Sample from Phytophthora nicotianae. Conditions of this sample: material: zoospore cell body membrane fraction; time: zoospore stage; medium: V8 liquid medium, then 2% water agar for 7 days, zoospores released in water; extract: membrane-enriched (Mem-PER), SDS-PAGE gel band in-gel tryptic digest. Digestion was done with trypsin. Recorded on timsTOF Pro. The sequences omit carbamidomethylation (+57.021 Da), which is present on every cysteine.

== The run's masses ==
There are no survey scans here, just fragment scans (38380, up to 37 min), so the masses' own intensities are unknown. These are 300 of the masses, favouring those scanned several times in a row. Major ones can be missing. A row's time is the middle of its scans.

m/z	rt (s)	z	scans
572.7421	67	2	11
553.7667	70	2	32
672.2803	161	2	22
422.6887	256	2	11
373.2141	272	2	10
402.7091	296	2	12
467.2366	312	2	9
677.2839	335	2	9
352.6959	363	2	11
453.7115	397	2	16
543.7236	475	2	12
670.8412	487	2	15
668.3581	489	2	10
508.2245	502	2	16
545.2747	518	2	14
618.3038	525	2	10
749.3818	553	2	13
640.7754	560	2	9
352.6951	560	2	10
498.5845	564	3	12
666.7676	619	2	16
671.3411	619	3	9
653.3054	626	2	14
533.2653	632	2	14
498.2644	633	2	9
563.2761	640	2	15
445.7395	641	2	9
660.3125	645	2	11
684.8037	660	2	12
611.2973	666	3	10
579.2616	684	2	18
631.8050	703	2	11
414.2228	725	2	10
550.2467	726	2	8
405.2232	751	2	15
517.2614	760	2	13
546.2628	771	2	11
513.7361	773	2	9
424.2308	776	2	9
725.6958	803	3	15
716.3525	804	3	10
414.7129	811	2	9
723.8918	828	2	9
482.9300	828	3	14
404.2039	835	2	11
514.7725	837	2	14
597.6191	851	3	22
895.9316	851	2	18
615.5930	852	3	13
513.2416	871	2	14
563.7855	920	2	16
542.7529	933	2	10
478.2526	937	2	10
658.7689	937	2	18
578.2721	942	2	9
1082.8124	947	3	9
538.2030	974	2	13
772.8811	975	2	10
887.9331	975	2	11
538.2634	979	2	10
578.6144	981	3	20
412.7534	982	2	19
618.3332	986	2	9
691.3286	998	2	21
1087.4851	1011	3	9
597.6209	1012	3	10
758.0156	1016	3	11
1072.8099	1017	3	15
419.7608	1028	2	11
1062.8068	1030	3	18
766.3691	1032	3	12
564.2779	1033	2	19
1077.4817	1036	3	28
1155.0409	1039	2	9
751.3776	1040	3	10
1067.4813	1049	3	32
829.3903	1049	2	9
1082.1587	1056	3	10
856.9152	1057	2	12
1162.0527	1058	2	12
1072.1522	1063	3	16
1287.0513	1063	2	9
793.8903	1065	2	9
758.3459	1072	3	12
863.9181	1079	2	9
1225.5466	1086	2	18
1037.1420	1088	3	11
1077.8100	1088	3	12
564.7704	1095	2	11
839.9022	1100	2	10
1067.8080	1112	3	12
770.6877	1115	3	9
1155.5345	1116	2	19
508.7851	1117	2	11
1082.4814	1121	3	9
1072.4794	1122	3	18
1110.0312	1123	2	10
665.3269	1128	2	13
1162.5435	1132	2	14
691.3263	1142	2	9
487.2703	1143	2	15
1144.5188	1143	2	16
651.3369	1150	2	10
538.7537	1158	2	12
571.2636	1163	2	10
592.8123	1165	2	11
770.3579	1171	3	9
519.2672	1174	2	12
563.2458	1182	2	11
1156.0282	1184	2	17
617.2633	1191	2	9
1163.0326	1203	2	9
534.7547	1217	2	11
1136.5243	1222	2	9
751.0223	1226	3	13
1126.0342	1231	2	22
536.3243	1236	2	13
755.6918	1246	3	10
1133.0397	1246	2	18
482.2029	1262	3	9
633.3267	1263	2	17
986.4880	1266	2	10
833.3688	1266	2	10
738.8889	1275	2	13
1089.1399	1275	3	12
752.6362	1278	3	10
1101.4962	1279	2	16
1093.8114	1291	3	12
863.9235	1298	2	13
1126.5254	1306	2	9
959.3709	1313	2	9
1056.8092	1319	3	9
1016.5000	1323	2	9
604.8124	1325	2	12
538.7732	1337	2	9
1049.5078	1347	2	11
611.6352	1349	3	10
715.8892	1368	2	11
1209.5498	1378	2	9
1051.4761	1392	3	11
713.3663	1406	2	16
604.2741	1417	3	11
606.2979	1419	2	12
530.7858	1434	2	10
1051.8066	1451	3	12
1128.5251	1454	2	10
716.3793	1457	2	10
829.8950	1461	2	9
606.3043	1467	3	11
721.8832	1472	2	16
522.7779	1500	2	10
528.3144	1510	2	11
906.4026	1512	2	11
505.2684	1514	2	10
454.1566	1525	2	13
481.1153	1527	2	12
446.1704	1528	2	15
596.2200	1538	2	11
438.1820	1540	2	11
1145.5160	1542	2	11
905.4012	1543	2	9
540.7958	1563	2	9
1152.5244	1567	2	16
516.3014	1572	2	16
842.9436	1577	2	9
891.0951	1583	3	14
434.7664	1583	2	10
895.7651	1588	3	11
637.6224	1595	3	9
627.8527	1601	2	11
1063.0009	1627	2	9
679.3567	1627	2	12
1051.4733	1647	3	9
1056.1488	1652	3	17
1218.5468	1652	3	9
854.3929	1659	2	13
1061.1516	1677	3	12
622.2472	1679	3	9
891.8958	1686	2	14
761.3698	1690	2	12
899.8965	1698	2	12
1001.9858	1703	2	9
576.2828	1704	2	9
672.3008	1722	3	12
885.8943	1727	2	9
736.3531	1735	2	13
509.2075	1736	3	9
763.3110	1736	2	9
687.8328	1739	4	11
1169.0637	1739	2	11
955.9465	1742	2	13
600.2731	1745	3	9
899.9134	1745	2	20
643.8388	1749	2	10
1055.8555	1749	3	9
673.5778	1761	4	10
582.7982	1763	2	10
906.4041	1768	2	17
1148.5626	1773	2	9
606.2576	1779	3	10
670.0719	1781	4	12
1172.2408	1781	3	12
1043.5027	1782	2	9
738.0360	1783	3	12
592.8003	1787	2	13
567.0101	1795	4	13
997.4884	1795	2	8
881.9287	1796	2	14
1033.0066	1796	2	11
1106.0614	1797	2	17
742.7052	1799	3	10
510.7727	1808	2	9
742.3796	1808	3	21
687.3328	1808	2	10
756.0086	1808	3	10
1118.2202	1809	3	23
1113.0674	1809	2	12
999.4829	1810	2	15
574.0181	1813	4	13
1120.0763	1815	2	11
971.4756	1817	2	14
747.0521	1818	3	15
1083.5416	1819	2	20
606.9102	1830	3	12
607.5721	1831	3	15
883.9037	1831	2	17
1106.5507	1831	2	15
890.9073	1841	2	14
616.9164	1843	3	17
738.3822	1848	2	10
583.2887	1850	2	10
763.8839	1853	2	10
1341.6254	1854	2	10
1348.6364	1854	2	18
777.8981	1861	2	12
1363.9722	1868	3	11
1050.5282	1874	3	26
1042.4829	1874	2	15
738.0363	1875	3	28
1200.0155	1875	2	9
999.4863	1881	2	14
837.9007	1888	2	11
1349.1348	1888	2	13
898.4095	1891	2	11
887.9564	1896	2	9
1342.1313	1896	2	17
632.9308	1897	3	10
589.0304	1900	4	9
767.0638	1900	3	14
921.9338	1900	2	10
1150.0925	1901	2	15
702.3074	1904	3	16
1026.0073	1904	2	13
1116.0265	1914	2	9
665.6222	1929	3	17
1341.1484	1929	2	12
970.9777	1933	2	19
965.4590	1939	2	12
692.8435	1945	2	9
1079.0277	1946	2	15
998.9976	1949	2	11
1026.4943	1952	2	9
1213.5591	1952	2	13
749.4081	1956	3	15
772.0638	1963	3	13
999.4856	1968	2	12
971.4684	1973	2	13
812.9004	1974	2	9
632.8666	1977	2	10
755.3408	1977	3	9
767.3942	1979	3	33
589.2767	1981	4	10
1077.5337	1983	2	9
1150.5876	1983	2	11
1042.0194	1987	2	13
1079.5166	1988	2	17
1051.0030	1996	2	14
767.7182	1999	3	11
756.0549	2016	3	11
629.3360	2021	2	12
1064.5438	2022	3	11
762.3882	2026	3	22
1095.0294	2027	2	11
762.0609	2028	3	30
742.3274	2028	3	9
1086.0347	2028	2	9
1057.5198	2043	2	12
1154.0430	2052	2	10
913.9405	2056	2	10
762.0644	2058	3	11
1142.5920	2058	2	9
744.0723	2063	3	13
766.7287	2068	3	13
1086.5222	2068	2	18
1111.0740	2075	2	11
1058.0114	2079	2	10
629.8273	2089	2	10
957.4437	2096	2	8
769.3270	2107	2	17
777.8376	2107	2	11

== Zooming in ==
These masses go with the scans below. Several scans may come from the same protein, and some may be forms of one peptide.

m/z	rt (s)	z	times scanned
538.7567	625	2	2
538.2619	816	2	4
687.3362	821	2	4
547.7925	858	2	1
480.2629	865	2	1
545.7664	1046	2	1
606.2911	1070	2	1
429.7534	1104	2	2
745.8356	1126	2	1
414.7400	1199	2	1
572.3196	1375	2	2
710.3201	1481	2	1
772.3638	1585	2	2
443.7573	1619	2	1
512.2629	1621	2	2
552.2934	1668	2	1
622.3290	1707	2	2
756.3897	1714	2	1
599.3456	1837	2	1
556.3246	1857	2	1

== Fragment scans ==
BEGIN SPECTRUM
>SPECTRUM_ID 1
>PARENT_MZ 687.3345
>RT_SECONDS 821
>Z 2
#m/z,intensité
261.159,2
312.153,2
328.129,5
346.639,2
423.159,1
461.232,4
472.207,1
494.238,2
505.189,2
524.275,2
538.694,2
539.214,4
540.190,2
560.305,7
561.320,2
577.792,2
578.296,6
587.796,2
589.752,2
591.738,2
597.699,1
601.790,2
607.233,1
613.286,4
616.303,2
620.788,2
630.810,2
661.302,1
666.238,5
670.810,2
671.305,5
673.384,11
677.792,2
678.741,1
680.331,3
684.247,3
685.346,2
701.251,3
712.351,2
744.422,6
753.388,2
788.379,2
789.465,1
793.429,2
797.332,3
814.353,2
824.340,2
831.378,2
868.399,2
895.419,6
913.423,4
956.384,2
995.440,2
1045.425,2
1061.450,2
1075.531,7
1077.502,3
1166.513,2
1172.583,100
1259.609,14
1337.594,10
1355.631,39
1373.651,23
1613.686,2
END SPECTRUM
Possible peptides:
1) NSPDDTALVAENK, probability 99%
From: B30.2/SPRY domain-containing protein (L916_09303, W2IYS9)
Annotated peaks: y2 (261.16); y4 (461.23); y5 (560.31); y11-H2O++ (577.79); y6 (673.38); b7-NH3 (684.25); y7 (744.42); b8-NH3 (797.33); b8 (814.35); b9-H2O (895.42); b9 (913.42); y10 (1075.53); y11 (1172.58); y12 (1259.61); precursor (1373.65)

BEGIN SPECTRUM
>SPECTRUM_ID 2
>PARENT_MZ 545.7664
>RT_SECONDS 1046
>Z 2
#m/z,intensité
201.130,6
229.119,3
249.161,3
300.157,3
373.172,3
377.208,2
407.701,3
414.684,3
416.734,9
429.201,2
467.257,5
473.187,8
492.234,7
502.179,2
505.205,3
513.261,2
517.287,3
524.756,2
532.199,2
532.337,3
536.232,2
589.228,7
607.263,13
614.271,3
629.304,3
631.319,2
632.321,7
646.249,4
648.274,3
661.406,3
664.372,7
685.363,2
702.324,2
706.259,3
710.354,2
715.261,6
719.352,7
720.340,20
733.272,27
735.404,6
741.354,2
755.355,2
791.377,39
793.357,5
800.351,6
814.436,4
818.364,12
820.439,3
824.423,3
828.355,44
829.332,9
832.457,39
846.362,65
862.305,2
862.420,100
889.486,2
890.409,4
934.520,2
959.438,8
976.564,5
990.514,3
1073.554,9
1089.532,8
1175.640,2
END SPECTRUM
Possible peptides:
1) DIAAIDDETK, probability 95%
From: B30.2/SPRY domain-containing protein (L916_09303, W2IYS9)
Annotated peaks: b2 (229.12); b3 (300.16); y3 (377.21); internal-IDDE (473.19); y4 (492.23); y5 (607.26); y6-H2O (702.32); y6 (720.34); y7 (791.38); y8 (862.42)

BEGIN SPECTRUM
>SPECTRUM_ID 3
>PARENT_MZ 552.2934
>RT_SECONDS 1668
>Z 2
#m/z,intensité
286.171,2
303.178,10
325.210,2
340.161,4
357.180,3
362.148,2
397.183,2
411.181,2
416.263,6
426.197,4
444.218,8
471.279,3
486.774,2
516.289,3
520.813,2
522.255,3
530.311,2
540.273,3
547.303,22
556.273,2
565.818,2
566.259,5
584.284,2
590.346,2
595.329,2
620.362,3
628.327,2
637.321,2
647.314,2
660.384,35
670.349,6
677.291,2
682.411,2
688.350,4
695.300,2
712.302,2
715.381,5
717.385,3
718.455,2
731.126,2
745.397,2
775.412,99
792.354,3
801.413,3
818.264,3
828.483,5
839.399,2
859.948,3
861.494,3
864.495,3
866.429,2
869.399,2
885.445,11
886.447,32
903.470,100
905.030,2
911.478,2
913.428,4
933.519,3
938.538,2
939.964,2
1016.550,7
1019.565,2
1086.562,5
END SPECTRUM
Possible peptides:
1) SLQDLMIQR, probability 99%
From: B30.2/SPRY domain-containing protein (L916_09303, W2IYS9)
Annotated peaks: y2 (303.18); y3 (416.26); b4-H2O (426.20); b5-NH3 (540.27); y4 (547.30); y5 (660.38); y6 (775.41); b7 (801.41); y7-H2O (885.45); y7-NH3 (886.45); y7 (903.47); b8-H2O (911.48); y8 (1016.55)

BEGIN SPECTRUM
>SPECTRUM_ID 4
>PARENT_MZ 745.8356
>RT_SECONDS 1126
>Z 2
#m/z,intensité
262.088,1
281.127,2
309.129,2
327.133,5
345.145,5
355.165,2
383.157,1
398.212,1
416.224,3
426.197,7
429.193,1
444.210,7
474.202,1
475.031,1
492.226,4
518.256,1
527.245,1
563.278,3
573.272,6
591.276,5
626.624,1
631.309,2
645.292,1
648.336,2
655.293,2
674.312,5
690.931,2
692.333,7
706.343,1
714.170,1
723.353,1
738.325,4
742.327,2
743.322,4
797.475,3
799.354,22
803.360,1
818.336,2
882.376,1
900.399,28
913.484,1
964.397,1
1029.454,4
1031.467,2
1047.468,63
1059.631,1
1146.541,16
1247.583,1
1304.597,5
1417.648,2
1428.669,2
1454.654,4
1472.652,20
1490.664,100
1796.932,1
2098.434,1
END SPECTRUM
Possible peptides:
1) ADGTVFTGSYEDTK, probability 99%
From: B30.2/SPRY domain-containing protein (L916_09303, W2IYS9)
Annotated peaks: b4-H2O (327.13); b4 (345.15); b5-H2O (426.20); b5 (444.21); y4 (492.23); b6-H2O (573.27); b6 (591.28); y5 (655.29); b7-H2O (674.31); b7 (692.33); y6 (742.33); y7 (799.35); y8-H2O (882.38); y8 (900.40); y9-H2O (1029.45); y9 (1047.47); y10 (1146.54); y11 (1247.58); y12 (1304.60); precursor (1490.66)

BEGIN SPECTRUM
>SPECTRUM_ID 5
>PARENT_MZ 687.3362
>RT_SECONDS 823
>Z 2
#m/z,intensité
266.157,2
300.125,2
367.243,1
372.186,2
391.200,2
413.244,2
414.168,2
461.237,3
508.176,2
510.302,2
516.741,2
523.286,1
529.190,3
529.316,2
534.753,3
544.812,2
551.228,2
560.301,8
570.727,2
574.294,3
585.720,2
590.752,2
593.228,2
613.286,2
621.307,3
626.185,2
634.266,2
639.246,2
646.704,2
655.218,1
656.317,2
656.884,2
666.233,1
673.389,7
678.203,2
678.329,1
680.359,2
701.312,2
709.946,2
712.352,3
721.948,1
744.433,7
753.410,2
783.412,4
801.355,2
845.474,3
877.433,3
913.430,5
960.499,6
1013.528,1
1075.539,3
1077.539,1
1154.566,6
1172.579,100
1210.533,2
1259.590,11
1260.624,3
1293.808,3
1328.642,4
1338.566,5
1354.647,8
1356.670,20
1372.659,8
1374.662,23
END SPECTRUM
Same precursor as scan 1 and at about the same time. The peaks in common include scan 1's b9, y4, y5, y6, y7, y10 and y11.
Possible peptides:
1) NSPDDTALVAENK, probability 99%
From: B30.2/SPRY domain-containing protein (L916_09303, W2IYS9)
Annotated peaks: y3-H2O (372.19); b4 (414.17); y4 (461.24); b5 (529.19); y5 (560.30); internal-PDDTAL (613.29); y12-H2O++ (621.31); y6 (673.39); precursor-H2O++ (678.33); y7 (744.43); y8 (845.47); b9 (913.43); y9 (960.50); y10 (1075.54); y11-H2O (1154.57); y11 (1172.58); b12-NH3 (1210.53)

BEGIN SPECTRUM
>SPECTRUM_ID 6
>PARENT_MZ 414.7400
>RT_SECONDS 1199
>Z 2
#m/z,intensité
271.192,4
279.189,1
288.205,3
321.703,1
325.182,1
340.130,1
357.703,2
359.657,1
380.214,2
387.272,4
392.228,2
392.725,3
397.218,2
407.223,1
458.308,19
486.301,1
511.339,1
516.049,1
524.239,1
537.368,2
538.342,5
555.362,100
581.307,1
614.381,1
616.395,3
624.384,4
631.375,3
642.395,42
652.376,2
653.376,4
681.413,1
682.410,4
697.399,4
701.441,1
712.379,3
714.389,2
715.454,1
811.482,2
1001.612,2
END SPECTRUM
Possible peptides:
1) WSPAVIR, probability 90%
From: B30.2/SPRY domain-containing protein (L916_09303, W2IYS9)
Annotated peaks: y2 (288.21); y6++ (321.70); y3 (387.27); y4 (458.31); y5-NH3 (538.34); y5 (555.36); y6-H2O (624.38); y6 (642.40)

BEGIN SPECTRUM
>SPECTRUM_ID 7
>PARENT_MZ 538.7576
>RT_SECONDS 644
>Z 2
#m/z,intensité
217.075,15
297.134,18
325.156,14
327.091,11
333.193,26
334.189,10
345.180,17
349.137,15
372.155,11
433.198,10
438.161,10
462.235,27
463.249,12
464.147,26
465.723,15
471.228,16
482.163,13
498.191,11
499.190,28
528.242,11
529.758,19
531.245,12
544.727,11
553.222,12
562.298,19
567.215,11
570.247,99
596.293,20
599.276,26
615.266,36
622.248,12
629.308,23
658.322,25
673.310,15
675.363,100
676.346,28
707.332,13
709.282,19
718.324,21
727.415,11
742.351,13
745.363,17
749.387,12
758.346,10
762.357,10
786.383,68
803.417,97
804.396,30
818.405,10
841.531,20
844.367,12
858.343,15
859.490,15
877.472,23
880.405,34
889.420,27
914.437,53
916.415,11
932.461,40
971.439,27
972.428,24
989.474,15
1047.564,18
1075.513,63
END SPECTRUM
Possible peptides:
1) SGEQNVEWK, probability 75%
From: B30.2/SPRY domain-containing protein (L916_09303, W2IYS9), if the peptide is right
Annotated peaks: y2 (333.19); internal-EQN (372.16); y3 (462.24); b5-H2O (498.19); precursor-H2O++ (529.76); b6 (615.27); y5-NH3 (658.32); y6-NH3 (786.38); y6 (803.42); y7-H2O (914.44); y7 (932.46); y8-H2O (971.44); y8-NH3 (972.43); y8 (989.47)

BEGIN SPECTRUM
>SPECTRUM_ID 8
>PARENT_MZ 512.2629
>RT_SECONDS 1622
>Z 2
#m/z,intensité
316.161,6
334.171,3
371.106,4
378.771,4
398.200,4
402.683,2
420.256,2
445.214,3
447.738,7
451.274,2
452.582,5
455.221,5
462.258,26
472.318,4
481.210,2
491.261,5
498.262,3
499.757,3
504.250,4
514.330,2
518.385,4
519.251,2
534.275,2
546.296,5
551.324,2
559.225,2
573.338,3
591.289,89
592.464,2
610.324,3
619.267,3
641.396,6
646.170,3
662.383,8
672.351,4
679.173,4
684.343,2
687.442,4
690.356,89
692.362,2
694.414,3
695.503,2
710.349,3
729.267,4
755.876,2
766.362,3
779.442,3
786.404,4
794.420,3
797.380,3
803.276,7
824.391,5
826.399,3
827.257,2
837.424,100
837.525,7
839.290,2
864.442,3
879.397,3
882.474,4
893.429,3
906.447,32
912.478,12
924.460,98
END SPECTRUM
Possible peptides:
1) VSFVETWR, probability 90%
From: B30.2/SPRY domain-containing protein (L916_09303, W2IYS9)
Annotated peaks: b3-H2O (316.16); b3 (334.17); y3-NH3 (445.21); y4 (591.29); y5-H2O (672.35); y5 (690.36); y6 (837.42); y7-H2O (906.45); y7 (924.46)

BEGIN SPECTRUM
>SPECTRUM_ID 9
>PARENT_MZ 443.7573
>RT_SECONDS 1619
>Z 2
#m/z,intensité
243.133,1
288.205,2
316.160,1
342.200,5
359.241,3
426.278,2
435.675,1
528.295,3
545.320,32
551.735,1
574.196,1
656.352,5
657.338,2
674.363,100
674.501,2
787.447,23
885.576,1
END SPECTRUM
Possible peptides:
1) VIEWAIR, probability 95%
From: B30.2/SPRY domain-containing protein (L916_09303, W2IYS9)
Annotated peaks: internal-IE (243.13); y2 (288.21); b3 (342.20); y3 (359.24); y4-NH3 (528.30); y4 (545.32); y5-H2O (656.35); y5-NH3 (657.34); y5 (674.36); y6 (787.45)

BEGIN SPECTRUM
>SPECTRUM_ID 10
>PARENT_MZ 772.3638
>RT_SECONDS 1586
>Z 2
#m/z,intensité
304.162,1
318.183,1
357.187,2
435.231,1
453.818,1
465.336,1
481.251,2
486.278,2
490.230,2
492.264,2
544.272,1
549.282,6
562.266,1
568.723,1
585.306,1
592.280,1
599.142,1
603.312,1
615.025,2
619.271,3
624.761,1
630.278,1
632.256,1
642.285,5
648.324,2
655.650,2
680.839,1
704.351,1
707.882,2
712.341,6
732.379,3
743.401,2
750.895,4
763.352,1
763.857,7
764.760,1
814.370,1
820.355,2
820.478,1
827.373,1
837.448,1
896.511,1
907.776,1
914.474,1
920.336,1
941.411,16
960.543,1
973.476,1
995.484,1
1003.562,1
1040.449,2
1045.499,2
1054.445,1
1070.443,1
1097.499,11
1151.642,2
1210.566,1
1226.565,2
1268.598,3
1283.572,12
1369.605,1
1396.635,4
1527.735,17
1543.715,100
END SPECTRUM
Possible peptides:
1) FLGEGVNDYGGPYR, probability 99%
From: B30.2/SPRY domain-containing protein (L916_09303, W2IYS9)
Annotated peaks: b3 (318.18); y3 (435.23); y4 (492.26); y5 (549.28); b6-H2O (585.31); b6 (603.31); y12++ (642.29); y6 (712.34); precursor-H2O++ (763.35); precursor-NH3++ (763.86); b8-H2O (814.37); y7 (827.37); y8 (941.41); y10 (1097.50); y11 (1226.57); y12 (1283.57); b13 (1369.61); y13 (1396.64); precursor (1543.72)

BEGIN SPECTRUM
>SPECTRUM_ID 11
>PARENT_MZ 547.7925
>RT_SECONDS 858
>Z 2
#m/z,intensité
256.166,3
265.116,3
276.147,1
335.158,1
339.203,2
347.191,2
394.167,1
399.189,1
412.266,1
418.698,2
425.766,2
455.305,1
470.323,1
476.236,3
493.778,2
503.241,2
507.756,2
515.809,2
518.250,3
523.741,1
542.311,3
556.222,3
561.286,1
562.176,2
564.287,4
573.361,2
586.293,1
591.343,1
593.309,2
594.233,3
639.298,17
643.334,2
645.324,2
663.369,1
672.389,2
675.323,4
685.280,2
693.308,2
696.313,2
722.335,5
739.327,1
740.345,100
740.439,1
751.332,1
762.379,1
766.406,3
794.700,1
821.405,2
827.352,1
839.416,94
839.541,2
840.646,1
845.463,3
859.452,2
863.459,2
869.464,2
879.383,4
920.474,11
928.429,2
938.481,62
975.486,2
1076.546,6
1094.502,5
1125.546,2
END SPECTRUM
Possible peptides:
1) GVVVTYEAEK, probability 99%
From: B30.2/SPRY domain-containing protein (L916_09303, W2IYS9)
Annotated peaks: b3 (256.17); internal-TY (265.12); y3 (347.19); y4 (476.24); y5 (639.30); y6-H2O (722.34); y6 (740.35); y7-H2O (821.41); y7 (839.42); y8-H2O (920.47); y8 (938.48)

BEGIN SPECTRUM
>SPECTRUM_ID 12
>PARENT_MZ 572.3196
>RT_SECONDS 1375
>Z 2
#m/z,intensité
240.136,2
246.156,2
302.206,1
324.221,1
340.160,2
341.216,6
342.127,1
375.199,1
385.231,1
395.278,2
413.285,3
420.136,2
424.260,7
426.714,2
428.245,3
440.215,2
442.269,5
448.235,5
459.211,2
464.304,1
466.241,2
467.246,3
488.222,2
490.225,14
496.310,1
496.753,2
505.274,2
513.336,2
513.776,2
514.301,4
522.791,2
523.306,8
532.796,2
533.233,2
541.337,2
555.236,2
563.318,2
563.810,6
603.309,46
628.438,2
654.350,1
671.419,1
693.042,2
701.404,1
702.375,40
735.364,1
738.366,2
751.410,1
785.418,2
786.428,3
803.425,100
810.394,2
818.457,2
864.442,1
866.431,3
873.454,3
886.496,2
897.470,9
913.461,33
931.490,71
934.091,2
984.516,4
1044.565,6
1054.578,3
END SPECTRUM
Possible peptides:
1) VLQTVLDEAR, probability 99%
From: B30.2/SPRY domain-containing protein (L916_09303, W2IYS9)
Annotated peaks: y2 (246.16); b3 (341.22); y3 (375.20); b4-H2O (424.26); b4 (442.27); y8++ (466.24); y4 (490.23); a5 (513.34); y9-H2O++ (513.78); y9++ (522.79); b5 (541.34); precursor-H2O++ (563.32); precursor-NH3++ (563.81); y5 (603.31); y6 (702.38); y7-H2O (785.42); y7 (803.43); y8-H2O (913.46); y8 (931.49); y9 (1044.57)

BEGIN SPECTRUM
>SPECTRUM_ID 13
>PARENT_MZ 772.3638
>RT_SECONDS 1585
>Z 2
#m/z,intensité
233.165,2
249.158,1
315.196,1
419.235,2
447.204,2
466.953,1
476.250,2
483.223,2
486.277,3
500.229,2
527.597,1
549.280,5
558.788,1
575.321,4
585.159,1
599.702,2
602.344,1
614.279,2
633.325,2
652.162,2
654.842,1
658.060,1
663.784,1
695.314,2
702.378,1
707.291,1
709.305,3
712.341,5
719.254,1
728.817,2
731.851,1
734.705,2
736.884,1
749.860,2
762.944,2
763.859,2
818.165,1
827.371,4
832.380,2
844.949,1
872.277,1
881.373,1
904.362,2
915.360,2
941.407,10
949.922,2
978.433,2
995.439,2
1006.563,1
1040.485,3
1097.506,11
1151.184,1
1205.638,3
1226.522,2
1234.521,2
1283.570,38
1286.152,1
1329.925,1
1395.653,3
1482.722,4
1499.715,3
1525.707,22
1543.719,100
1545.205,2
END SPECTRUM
Same precursor as scan 10 and at about the same time. Recurring here: scan 10's y5, y6, y7, y8, y10 and y12.
Possible peptides:
1) FLGEGVNDYGGPYR, probability 99%
From: B30.2/SPRY domain-containing protein (L916_09303, W2IYS9)
Annotated peaks: a2 (233.17); y5 (549.28); y6-NH3 (695.31); y6 (712.34); precursor-NH3++ (763.86); y7 (827.37); b8 (832.38); y8 (941.41); b9-NH3 (978.43); b9 (995.44); y9 (1040.49); y10 (1097.51); y11 (1226.52); y12 (1283.57); precursor (1543.72)

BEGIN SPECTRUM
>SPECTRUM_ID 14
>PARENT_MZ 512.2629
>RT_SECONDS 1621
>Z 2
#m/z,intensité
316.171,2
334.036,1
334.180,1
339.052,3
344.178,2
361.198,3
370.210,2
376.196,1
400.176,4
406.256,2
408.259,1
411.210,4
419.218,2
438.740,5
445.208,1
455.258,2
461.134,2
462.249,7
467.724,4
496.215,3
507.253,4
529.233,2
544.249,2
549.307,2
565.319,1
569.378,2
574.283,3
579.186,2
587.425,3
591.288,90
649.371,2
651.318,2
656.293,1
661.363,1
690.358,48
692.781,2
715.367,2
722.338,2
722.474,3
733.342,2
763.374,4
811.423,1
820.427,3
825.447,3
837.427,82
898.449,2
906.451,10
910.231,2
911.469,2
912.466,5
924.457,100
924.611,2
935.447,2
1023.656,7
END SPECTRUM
Same precursor as scan 8 and at about the same time. The peaks in common include that scan's b3, y4, y5, y6 and y7.
Possible peptides:
1) VSFVETWR, probability 99%
From: B30.2/SPRY domain-containing protein (L916_09303, W2IYS9)
Annotated peaks: b3-H2O (316.17); b3 (334.18); y2-NH3 (344.18); y2 (361.20); y6++ (419.22); y3 (462.25); y4 (591.29); y5 (690.36); y6 (837.43); y7-H2O (906.45); y7 (924.46)

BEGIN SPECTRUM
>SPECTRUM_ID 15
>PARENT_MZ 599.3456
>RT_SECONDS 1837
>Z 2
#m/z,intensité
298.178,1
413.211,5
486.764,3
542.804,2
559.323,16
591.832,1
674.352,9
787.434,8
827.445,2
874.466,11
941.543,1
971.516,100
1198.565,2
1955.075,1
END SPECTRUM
Possible peptides:
1) LLPSLDPSSIR, probability 99%
From: B30.2/SPRY domain-containing protein (L916_09303, W2IYS9)
Annotated peaks: internal-LPS (298.18); y10++ (542.80); y5 (559.32); y6 (674.35); y7 (787.43); y8 (874.47); y9 (971.52)

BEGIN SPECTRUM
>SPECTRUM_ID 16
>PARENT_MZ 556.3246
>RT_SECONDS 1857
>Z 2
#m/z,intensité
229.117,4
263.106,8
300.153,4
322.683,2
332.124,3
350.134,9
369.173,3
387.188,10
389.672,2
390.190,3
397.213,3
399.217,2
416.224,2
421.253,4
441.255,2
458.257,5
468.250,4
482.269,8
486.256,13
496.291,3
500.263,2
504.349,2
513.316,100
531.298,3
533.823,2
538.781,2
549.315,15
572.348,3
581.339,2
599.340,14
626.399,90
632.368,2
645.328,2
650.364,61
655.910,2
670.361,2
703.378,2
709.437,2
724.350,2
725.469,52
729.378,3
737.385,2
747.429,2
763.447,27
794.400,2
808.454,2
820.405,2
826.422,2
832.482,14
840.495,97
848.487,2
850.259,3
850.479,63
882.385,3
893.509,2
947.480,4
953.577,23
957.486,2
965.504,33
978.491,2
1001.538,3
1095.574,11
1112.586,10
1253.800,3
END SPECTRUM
Possible peptides:
1) SALDVLPLQR, probability 99%
From: B30.2/SPRY domain-containing protein (L916_09303, W2IYS9)
Annotated peaks: internal-LD (229.12); internal-ALD (300.15); b4-H2O (369.17); b4 (387.19); b5-H2O (468.25); b5 (486.26); y4-NH3 (496.29); y4 (513.32); b6 (599.34); y5 (626.40); y6 (725.47); y7 (840.50); y8 (953.58)
Probable co-eluting peptide: FDSLTQVFR/2 at m/z 556.79, with b3 (350.13); y3 (421.25); y4 (549.32); y5 (650.36); y6 (763.45); y7 (850.48); y8 (965.50)

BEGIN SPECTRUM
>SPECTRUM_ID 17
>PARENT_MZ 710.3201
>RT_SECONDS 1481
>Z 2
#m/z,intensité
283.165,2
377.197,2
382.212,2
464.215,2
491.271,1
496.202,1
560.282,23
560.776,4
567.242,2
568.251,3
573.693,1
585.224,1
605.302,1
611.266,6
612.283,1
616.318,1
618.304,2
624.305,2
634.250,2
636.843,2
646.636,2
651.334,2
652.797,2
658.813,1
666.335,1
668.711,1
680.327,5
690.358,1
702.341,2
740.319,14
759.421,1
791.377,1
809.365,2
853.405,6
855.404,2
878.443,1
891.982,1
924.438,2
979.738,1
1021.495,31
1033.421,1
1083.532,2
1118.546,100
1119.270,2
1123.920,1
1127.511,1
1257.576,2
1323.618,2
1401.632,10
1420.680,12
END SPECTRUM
Possible peptides:
1) GDEPPALEFDSSR, probability 99%
From: B30.2/SPRY domain-containing protein (L916_09303, W2IYS9)
Annotated peaks: y4 (464.22); b5 (496.20); b6 (567.24); y11++ (624.31); b7 (680.33); y6 (740.32); b8 (809.37); y7 (853.41); y8 (924.44); y9 (1021.50); y10 (1118.55)

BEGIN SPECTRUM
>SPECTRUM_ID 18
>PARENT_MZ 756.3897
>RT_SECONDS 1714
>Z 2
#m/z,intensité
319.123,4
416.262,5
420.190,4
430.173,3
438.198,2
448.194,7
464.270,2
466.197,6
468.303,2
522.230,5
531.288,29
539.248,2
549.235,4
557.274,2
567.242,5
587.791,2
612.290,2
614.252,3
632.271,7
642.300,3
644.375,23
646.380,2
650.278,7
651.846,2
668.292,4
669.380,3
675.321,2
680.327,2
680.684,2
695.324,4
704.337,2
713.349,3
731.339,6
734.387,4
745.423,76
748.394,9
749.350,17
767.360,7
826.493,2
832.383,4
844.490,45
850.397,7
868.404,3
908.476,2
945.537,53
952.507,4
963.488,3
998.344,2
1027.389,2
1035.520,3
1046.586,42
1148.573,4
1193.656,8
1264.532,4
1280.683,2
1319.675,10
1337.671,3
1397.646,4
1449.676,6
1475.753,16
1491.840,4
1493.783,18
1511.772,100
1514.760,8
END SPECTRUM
Possible peptides:
1) SSGSFTTVTLN(deam)GIAR, probability 99%
From: B30.2/SPRY domain-containing protein (L916_09303, W2IYS9)
Annotated peaks: b4 (319.12); y4 (416.26); a5 (438.20); y9-H2O++ (464.27); b5 (466.20); y5 (531.29); a6 (539.25); b6-H2O (549.24); b6 (567.24); y6 (644.38); b7-H2O (650.28); b7 (668.29); y7 (745.42); b8-H2O (749.35); b8 (767.36); y8 (844.49); b9-H2O (850.40); b9 (868.40); y9 (945.54); b10-H2O (963.49); y10 (1046.59); y11 (1193.66); y12 (1280.68); b14 (1337.67); precursor (1511.77)

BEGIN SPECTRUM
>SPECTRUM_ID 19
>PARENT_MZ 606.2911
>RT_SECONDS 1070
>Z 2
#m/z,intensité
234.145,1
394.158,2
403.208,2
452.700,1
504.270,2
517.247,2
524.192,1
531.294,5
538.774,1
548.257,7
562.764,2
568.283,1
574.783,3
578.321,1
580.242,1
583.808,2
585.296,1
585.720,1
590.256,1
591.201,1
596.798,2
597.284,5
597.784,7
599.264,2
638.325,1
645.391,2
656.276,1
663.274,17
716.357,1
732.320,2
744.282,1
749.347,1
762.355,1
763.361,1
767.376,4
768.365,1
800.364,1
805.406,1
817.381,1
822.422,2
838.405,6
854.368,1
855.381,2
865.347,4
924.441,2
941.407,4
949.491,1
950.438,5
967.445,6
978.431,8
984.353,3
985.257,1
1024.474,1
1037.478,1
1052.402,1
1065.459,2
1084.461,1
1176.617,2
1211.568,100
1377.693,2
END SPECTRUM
Possible peptides:
1) DASVATYVGGDR via the M+1 peak, probability 55%
From: B30.2/SPRY domain-containing protein (L916_09303, W2IYS9), if the peptide is right
Annotated peaks: precursor-NH3++ (597.28); precursor-NH3++ isotope (597.78); y7-H2O (749.35); y7 (767.38); y8 (838.41)

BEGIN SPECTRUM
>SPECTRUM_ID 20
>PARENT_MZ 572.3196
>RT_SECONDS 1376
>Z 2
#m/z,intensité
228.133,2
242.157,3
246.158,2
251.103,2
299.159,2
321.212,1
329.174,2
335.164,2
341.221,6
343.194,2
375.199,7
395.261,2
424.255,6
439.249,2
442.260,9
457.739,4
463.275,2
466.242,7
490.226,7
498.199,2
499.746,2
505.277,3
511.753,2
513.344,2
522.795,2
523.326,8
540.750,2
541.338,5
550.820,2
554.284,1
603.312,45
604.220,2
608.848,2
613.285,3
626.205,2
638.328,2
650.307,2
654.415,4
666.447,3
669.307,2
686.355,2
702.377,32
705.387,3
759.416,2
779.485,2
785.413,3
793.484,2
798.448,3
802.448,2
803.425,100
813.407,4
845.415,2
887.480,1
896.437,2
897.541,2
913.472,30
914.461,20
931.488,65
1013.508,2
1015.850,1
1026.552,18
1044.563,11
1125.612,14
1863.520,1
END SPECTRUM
The same precursor as scan 12 and at about the same time. Recurring here: scan 12's y4, y5, y6, y7, y8, y8++, y9 and y9++.
Possible peptides:
1) VLQTVLDEAR, probability 99%
From: B30.2/SPRY domain-containing protein (L916_09303, W2IYS9)
Annotated peaks: y2 (246.16); b3 (341.22); y3 (375.20); b4-H2O (424.26); b4 (442.26); y8-NH3++ (457.74); y8++ (466.24); y4 (490.23); a5 (513.34); y9++ (522.80); b5-H2O (523.33); b5 (541.34); y5 (603.31); b6 (654.42); y6 (702.38); y7-H2O (785.41); y7 (803.43); y8-H2O (913.47); y8-NH3 (914.46); y8 (931.49); y9-H2O (1026.55); y9 (1044.56)

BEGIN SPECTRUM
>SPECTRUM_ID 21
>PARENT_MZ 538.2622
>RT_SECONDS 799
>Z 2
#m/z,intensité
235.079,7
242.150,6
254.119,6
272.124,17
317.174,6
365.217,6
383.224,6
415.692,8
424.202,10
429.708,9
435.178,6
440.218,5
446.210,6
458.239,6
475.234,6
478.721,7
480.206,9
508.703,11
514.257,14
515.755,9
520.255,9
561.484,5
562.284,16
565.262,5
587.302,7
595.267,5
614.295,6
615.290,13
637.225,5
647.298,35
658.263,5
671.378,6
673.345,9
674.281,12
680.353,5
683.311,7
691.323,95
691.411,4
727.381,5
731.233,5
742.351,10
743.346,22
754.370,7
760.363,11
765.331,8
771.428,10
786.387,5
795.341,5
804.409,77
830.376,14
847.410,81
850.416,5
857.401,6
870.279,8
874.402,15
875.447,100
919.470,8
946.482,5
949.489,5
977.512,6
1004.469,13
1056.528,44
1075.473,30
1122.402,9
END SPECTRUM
Possible peptides:
1) AEALECINR, probability 99%
From: B30.2/SPRY domain-containing protein (L916_09303, W2IYS9)
Annotated peaks: b3-H2O (254.12); b3 (272.12); y7-NH3++ (429.71); b5 (514.26); y4 (562.28); b6 (674.28); y5 (691.32); y6-H2O (786.39); y6 (804.41); y7 (875.45); y8 (1004.47)

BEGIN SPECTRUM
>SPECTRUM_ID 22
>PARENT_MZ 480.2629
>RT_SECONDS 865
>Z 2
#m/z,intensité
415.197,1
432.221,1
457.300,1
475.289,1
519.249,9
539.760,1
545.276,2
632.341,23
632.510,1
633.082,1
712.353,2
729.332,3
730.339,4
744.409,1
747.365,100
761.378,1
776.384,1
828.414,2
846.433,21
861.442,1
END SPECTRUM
Possible peptides:
1) LVDLSQER, probability 98%
From: B30.2/SPRY domain-containing protein (L916_09303, W2IYS9)
Annotated peaks: y3-NH3 (415.20); y3 (432.22); y4 (519.25); y5 (632.34); y6-NH3 (730.34); y6 (747.37); y7 (846.43)

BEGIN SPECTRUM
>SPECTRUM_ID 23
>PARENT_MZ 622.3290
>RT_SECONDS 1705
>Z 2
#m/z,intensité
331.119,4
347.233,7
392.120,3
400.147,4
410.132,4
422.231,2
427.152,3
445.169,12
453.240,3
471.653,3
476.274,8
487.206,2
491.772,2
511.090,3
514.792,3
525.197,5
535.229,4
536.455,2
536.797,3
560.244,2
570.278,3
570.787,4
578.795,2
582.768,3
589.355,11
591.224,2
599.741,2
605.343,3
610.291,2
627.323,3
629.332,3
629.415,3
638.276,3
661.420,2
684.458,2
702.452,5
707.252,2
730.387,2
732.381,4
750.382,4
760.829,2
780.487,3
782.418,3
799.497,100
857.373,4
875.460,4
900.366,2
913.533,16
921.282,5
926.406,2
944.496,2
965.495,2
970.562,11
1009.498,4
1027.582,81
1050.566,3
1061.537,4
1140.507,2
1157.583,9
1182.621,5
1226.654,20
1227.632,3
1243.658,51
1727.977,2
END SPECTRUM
Possible peptides:
1) SEGGNPLLESLK, probability 99%
From: B30.2/SPRY domain-containing protein (L916_09303, W2IYS9)
Annotated peaks: b4 (331.12); y3 (347.23); b5-H2O (427.15); b5 (445.17); y4 (476.27); b6-NH3 (525.20); y5 (589.36); b7-NH3 (638.28); y6 (702.45); b8-H2O (750.38); y7 (799.50); y8 (913.53); y9 (970.56); y10 (1027.58); precursor (1243.66)

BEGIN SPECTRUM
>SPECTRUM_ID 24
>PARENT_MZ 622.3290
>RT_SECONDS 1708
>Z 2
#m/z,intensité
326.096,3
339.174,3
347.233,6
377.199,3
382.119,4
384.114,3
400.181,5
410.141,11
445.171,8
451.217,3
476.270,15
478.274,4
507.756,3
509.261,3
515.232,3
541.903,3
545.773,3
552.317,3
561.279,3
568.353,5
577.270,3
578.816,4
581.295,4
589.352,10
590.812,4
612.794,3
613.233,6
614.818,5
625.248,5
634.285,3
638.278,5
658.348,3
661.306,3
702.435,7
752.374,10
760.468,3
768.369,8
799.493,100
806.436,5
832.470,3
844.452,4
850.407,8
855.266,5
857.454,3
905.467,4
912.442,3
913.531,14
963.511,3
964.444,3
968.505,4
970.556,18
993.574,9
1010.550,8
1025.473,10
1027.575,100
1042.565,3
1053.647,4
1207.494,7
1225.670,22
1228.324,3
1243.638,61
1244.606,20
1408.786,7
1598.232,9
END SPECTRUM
Same precursor as scan 23 and at about the same time. The peaks in common include that scan's y3, y4, y5, y6, y7, y8, y9 and y10.
Possible peptides:
1) SEGGNPLLESLK, probability 99%
From: B30.2/SPRY domain-containing protein (L916_09303, W2IYS9)
Annotated peaks: y3 (347.23); b5 (445.17); y4 (476.27); y11++ (578.82); y5 (589.35); b7-NH3 (638.28); y6 (702.44); y7 (799.49); y8 (913.53); y9 (970.56); y10-NH3 (1010.55); y10 (1027.58)

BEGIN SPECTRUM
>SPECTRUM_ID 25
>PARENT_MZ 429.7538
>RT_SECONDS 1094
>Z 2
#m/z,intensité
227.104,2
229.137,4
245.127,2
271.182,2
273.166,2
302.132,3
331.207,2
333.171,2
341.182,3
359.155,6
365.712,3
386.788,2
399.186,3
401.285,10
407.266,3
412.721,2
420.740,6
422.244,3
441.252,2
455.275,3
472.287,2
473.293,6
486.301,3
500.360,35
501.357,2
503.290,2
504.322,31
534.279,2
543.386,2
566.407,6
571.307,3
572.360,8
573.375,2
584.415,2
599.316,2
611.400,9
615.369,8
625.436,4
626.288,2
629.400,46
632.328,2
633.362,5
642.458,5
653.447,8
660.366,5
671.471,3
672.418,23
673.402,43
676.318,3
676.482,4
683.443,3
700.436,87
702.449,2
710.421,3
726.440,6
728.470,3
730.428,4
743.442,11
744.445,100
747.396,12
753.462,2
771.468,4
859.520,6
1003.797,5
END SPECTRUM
Possible peptides:
1) SAAEVLLR, probability 95%
From: B30.2/SPRY domain-containing protein (L916_09303, W2IYS9)
Annotated peaks: b4 (359.16); y3 (401.29); y4 (500.36); b6 (571.31); y5 (629.40); y6 (700.44); y7-H2O (753.46); y7 (771.47)

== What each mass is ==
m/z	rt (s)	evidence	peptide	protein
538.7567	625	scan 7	SGEQNVEWK (uncertain)	B30.2/SPRY domain-containing protein (W2IYS9), if the peptide is right
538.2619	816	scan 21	AEALECINR	B30.2/SPRY domain-containing protein (W2IYS9)
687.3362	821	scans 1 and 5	NSPDDTALVAENK	B30.2/SPRY domain-containing protein (W2IYS9)
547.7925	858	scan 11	GVVVTYEAEK	B30.2/SPRY domain-containing protein (W2IYS9)
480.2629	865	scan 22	LVDLSQER	B30.2/SPRY domain-containing protein (W2IYS9)
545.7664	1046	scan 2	DIAAIDDETK	B30.2/SPRY domain-containing protein (W2IYS9)
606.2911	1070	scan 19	DASVATYVGGDR via the M+1 peak (uncertain)	B30.2/SPRY domain-containing protein (W2IYS9), if the peptide is right
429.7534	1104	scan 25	SAAEVLLR	B30.2/SPRY domain-containing protein (W2IYS9)
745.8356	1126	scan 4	ADGTVFTGSYEDTK	B30.2/SPRY domain-containing protein (W2IYS9)
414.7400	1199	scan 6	WSPAVIR	B30.2/SPRY domain-containing protein (W2IYS9)
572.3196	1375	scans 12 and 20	VLQTVLDEAR	B30.2/SPRY domain-containing protein (W2IYS9)
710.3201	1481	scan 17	GDEPPALEFDSSR	B30.2/SPRY domain-containing protein (W2IYS9)
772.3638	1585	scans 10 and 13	FLGEGVNDYGGPYR	B30.2/SPRY domain-containing protein (W2IYS9)
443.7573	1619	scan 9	VIEWAIR	B30.2/SPRY domain-containing protein (W2IYS9)
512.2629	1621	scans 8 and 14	VSFVETWR	B30.2/SPRY domain-containing protein (W2IYS9)
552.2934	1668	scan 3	SLQDLMIQR	B30.2/SPRY domain-containing protein (W2IYS9)
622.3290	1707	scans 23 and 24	SEGGNPLLESLK	B30.2/SPRY domain-containing protein (W2IYS9)
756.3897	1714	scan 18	SSGSFTTVTLN(deam)GIAR	B30.2/SPRY domain-containing protein (W2IYS9)
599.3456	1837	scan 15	LLPSLDPSSIR	B30.2/SPRY domain-containing protein (W2IYS9)
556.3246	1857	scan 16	SALDVLPLQR	B30.2/SPRY domain-containing protein (W2IYS9)

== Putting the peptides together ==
- Scans 1, 2, 3, 4, 5, 6, 8, 9, 10, 11, 12, 13, 14, 15, 16, 17, 18, 20, 21, 22, 23, 24 and 25: 18 peptides of B30.2/SPRY domain-containing protein (L916_09303, W2IYS9). These scans cover residues 621-632, 798-804, 867-875, 932-940, 946-958, 1297-1311, 1315-1322, 1335-1348, 1614-1620, 1878-1887, 1904-1916, 2089-2099, 2296-2313, 3251-3260, 3265-3282 and 4447-4460 of its 4810 residues. Scans 7 and 19 may belong here too.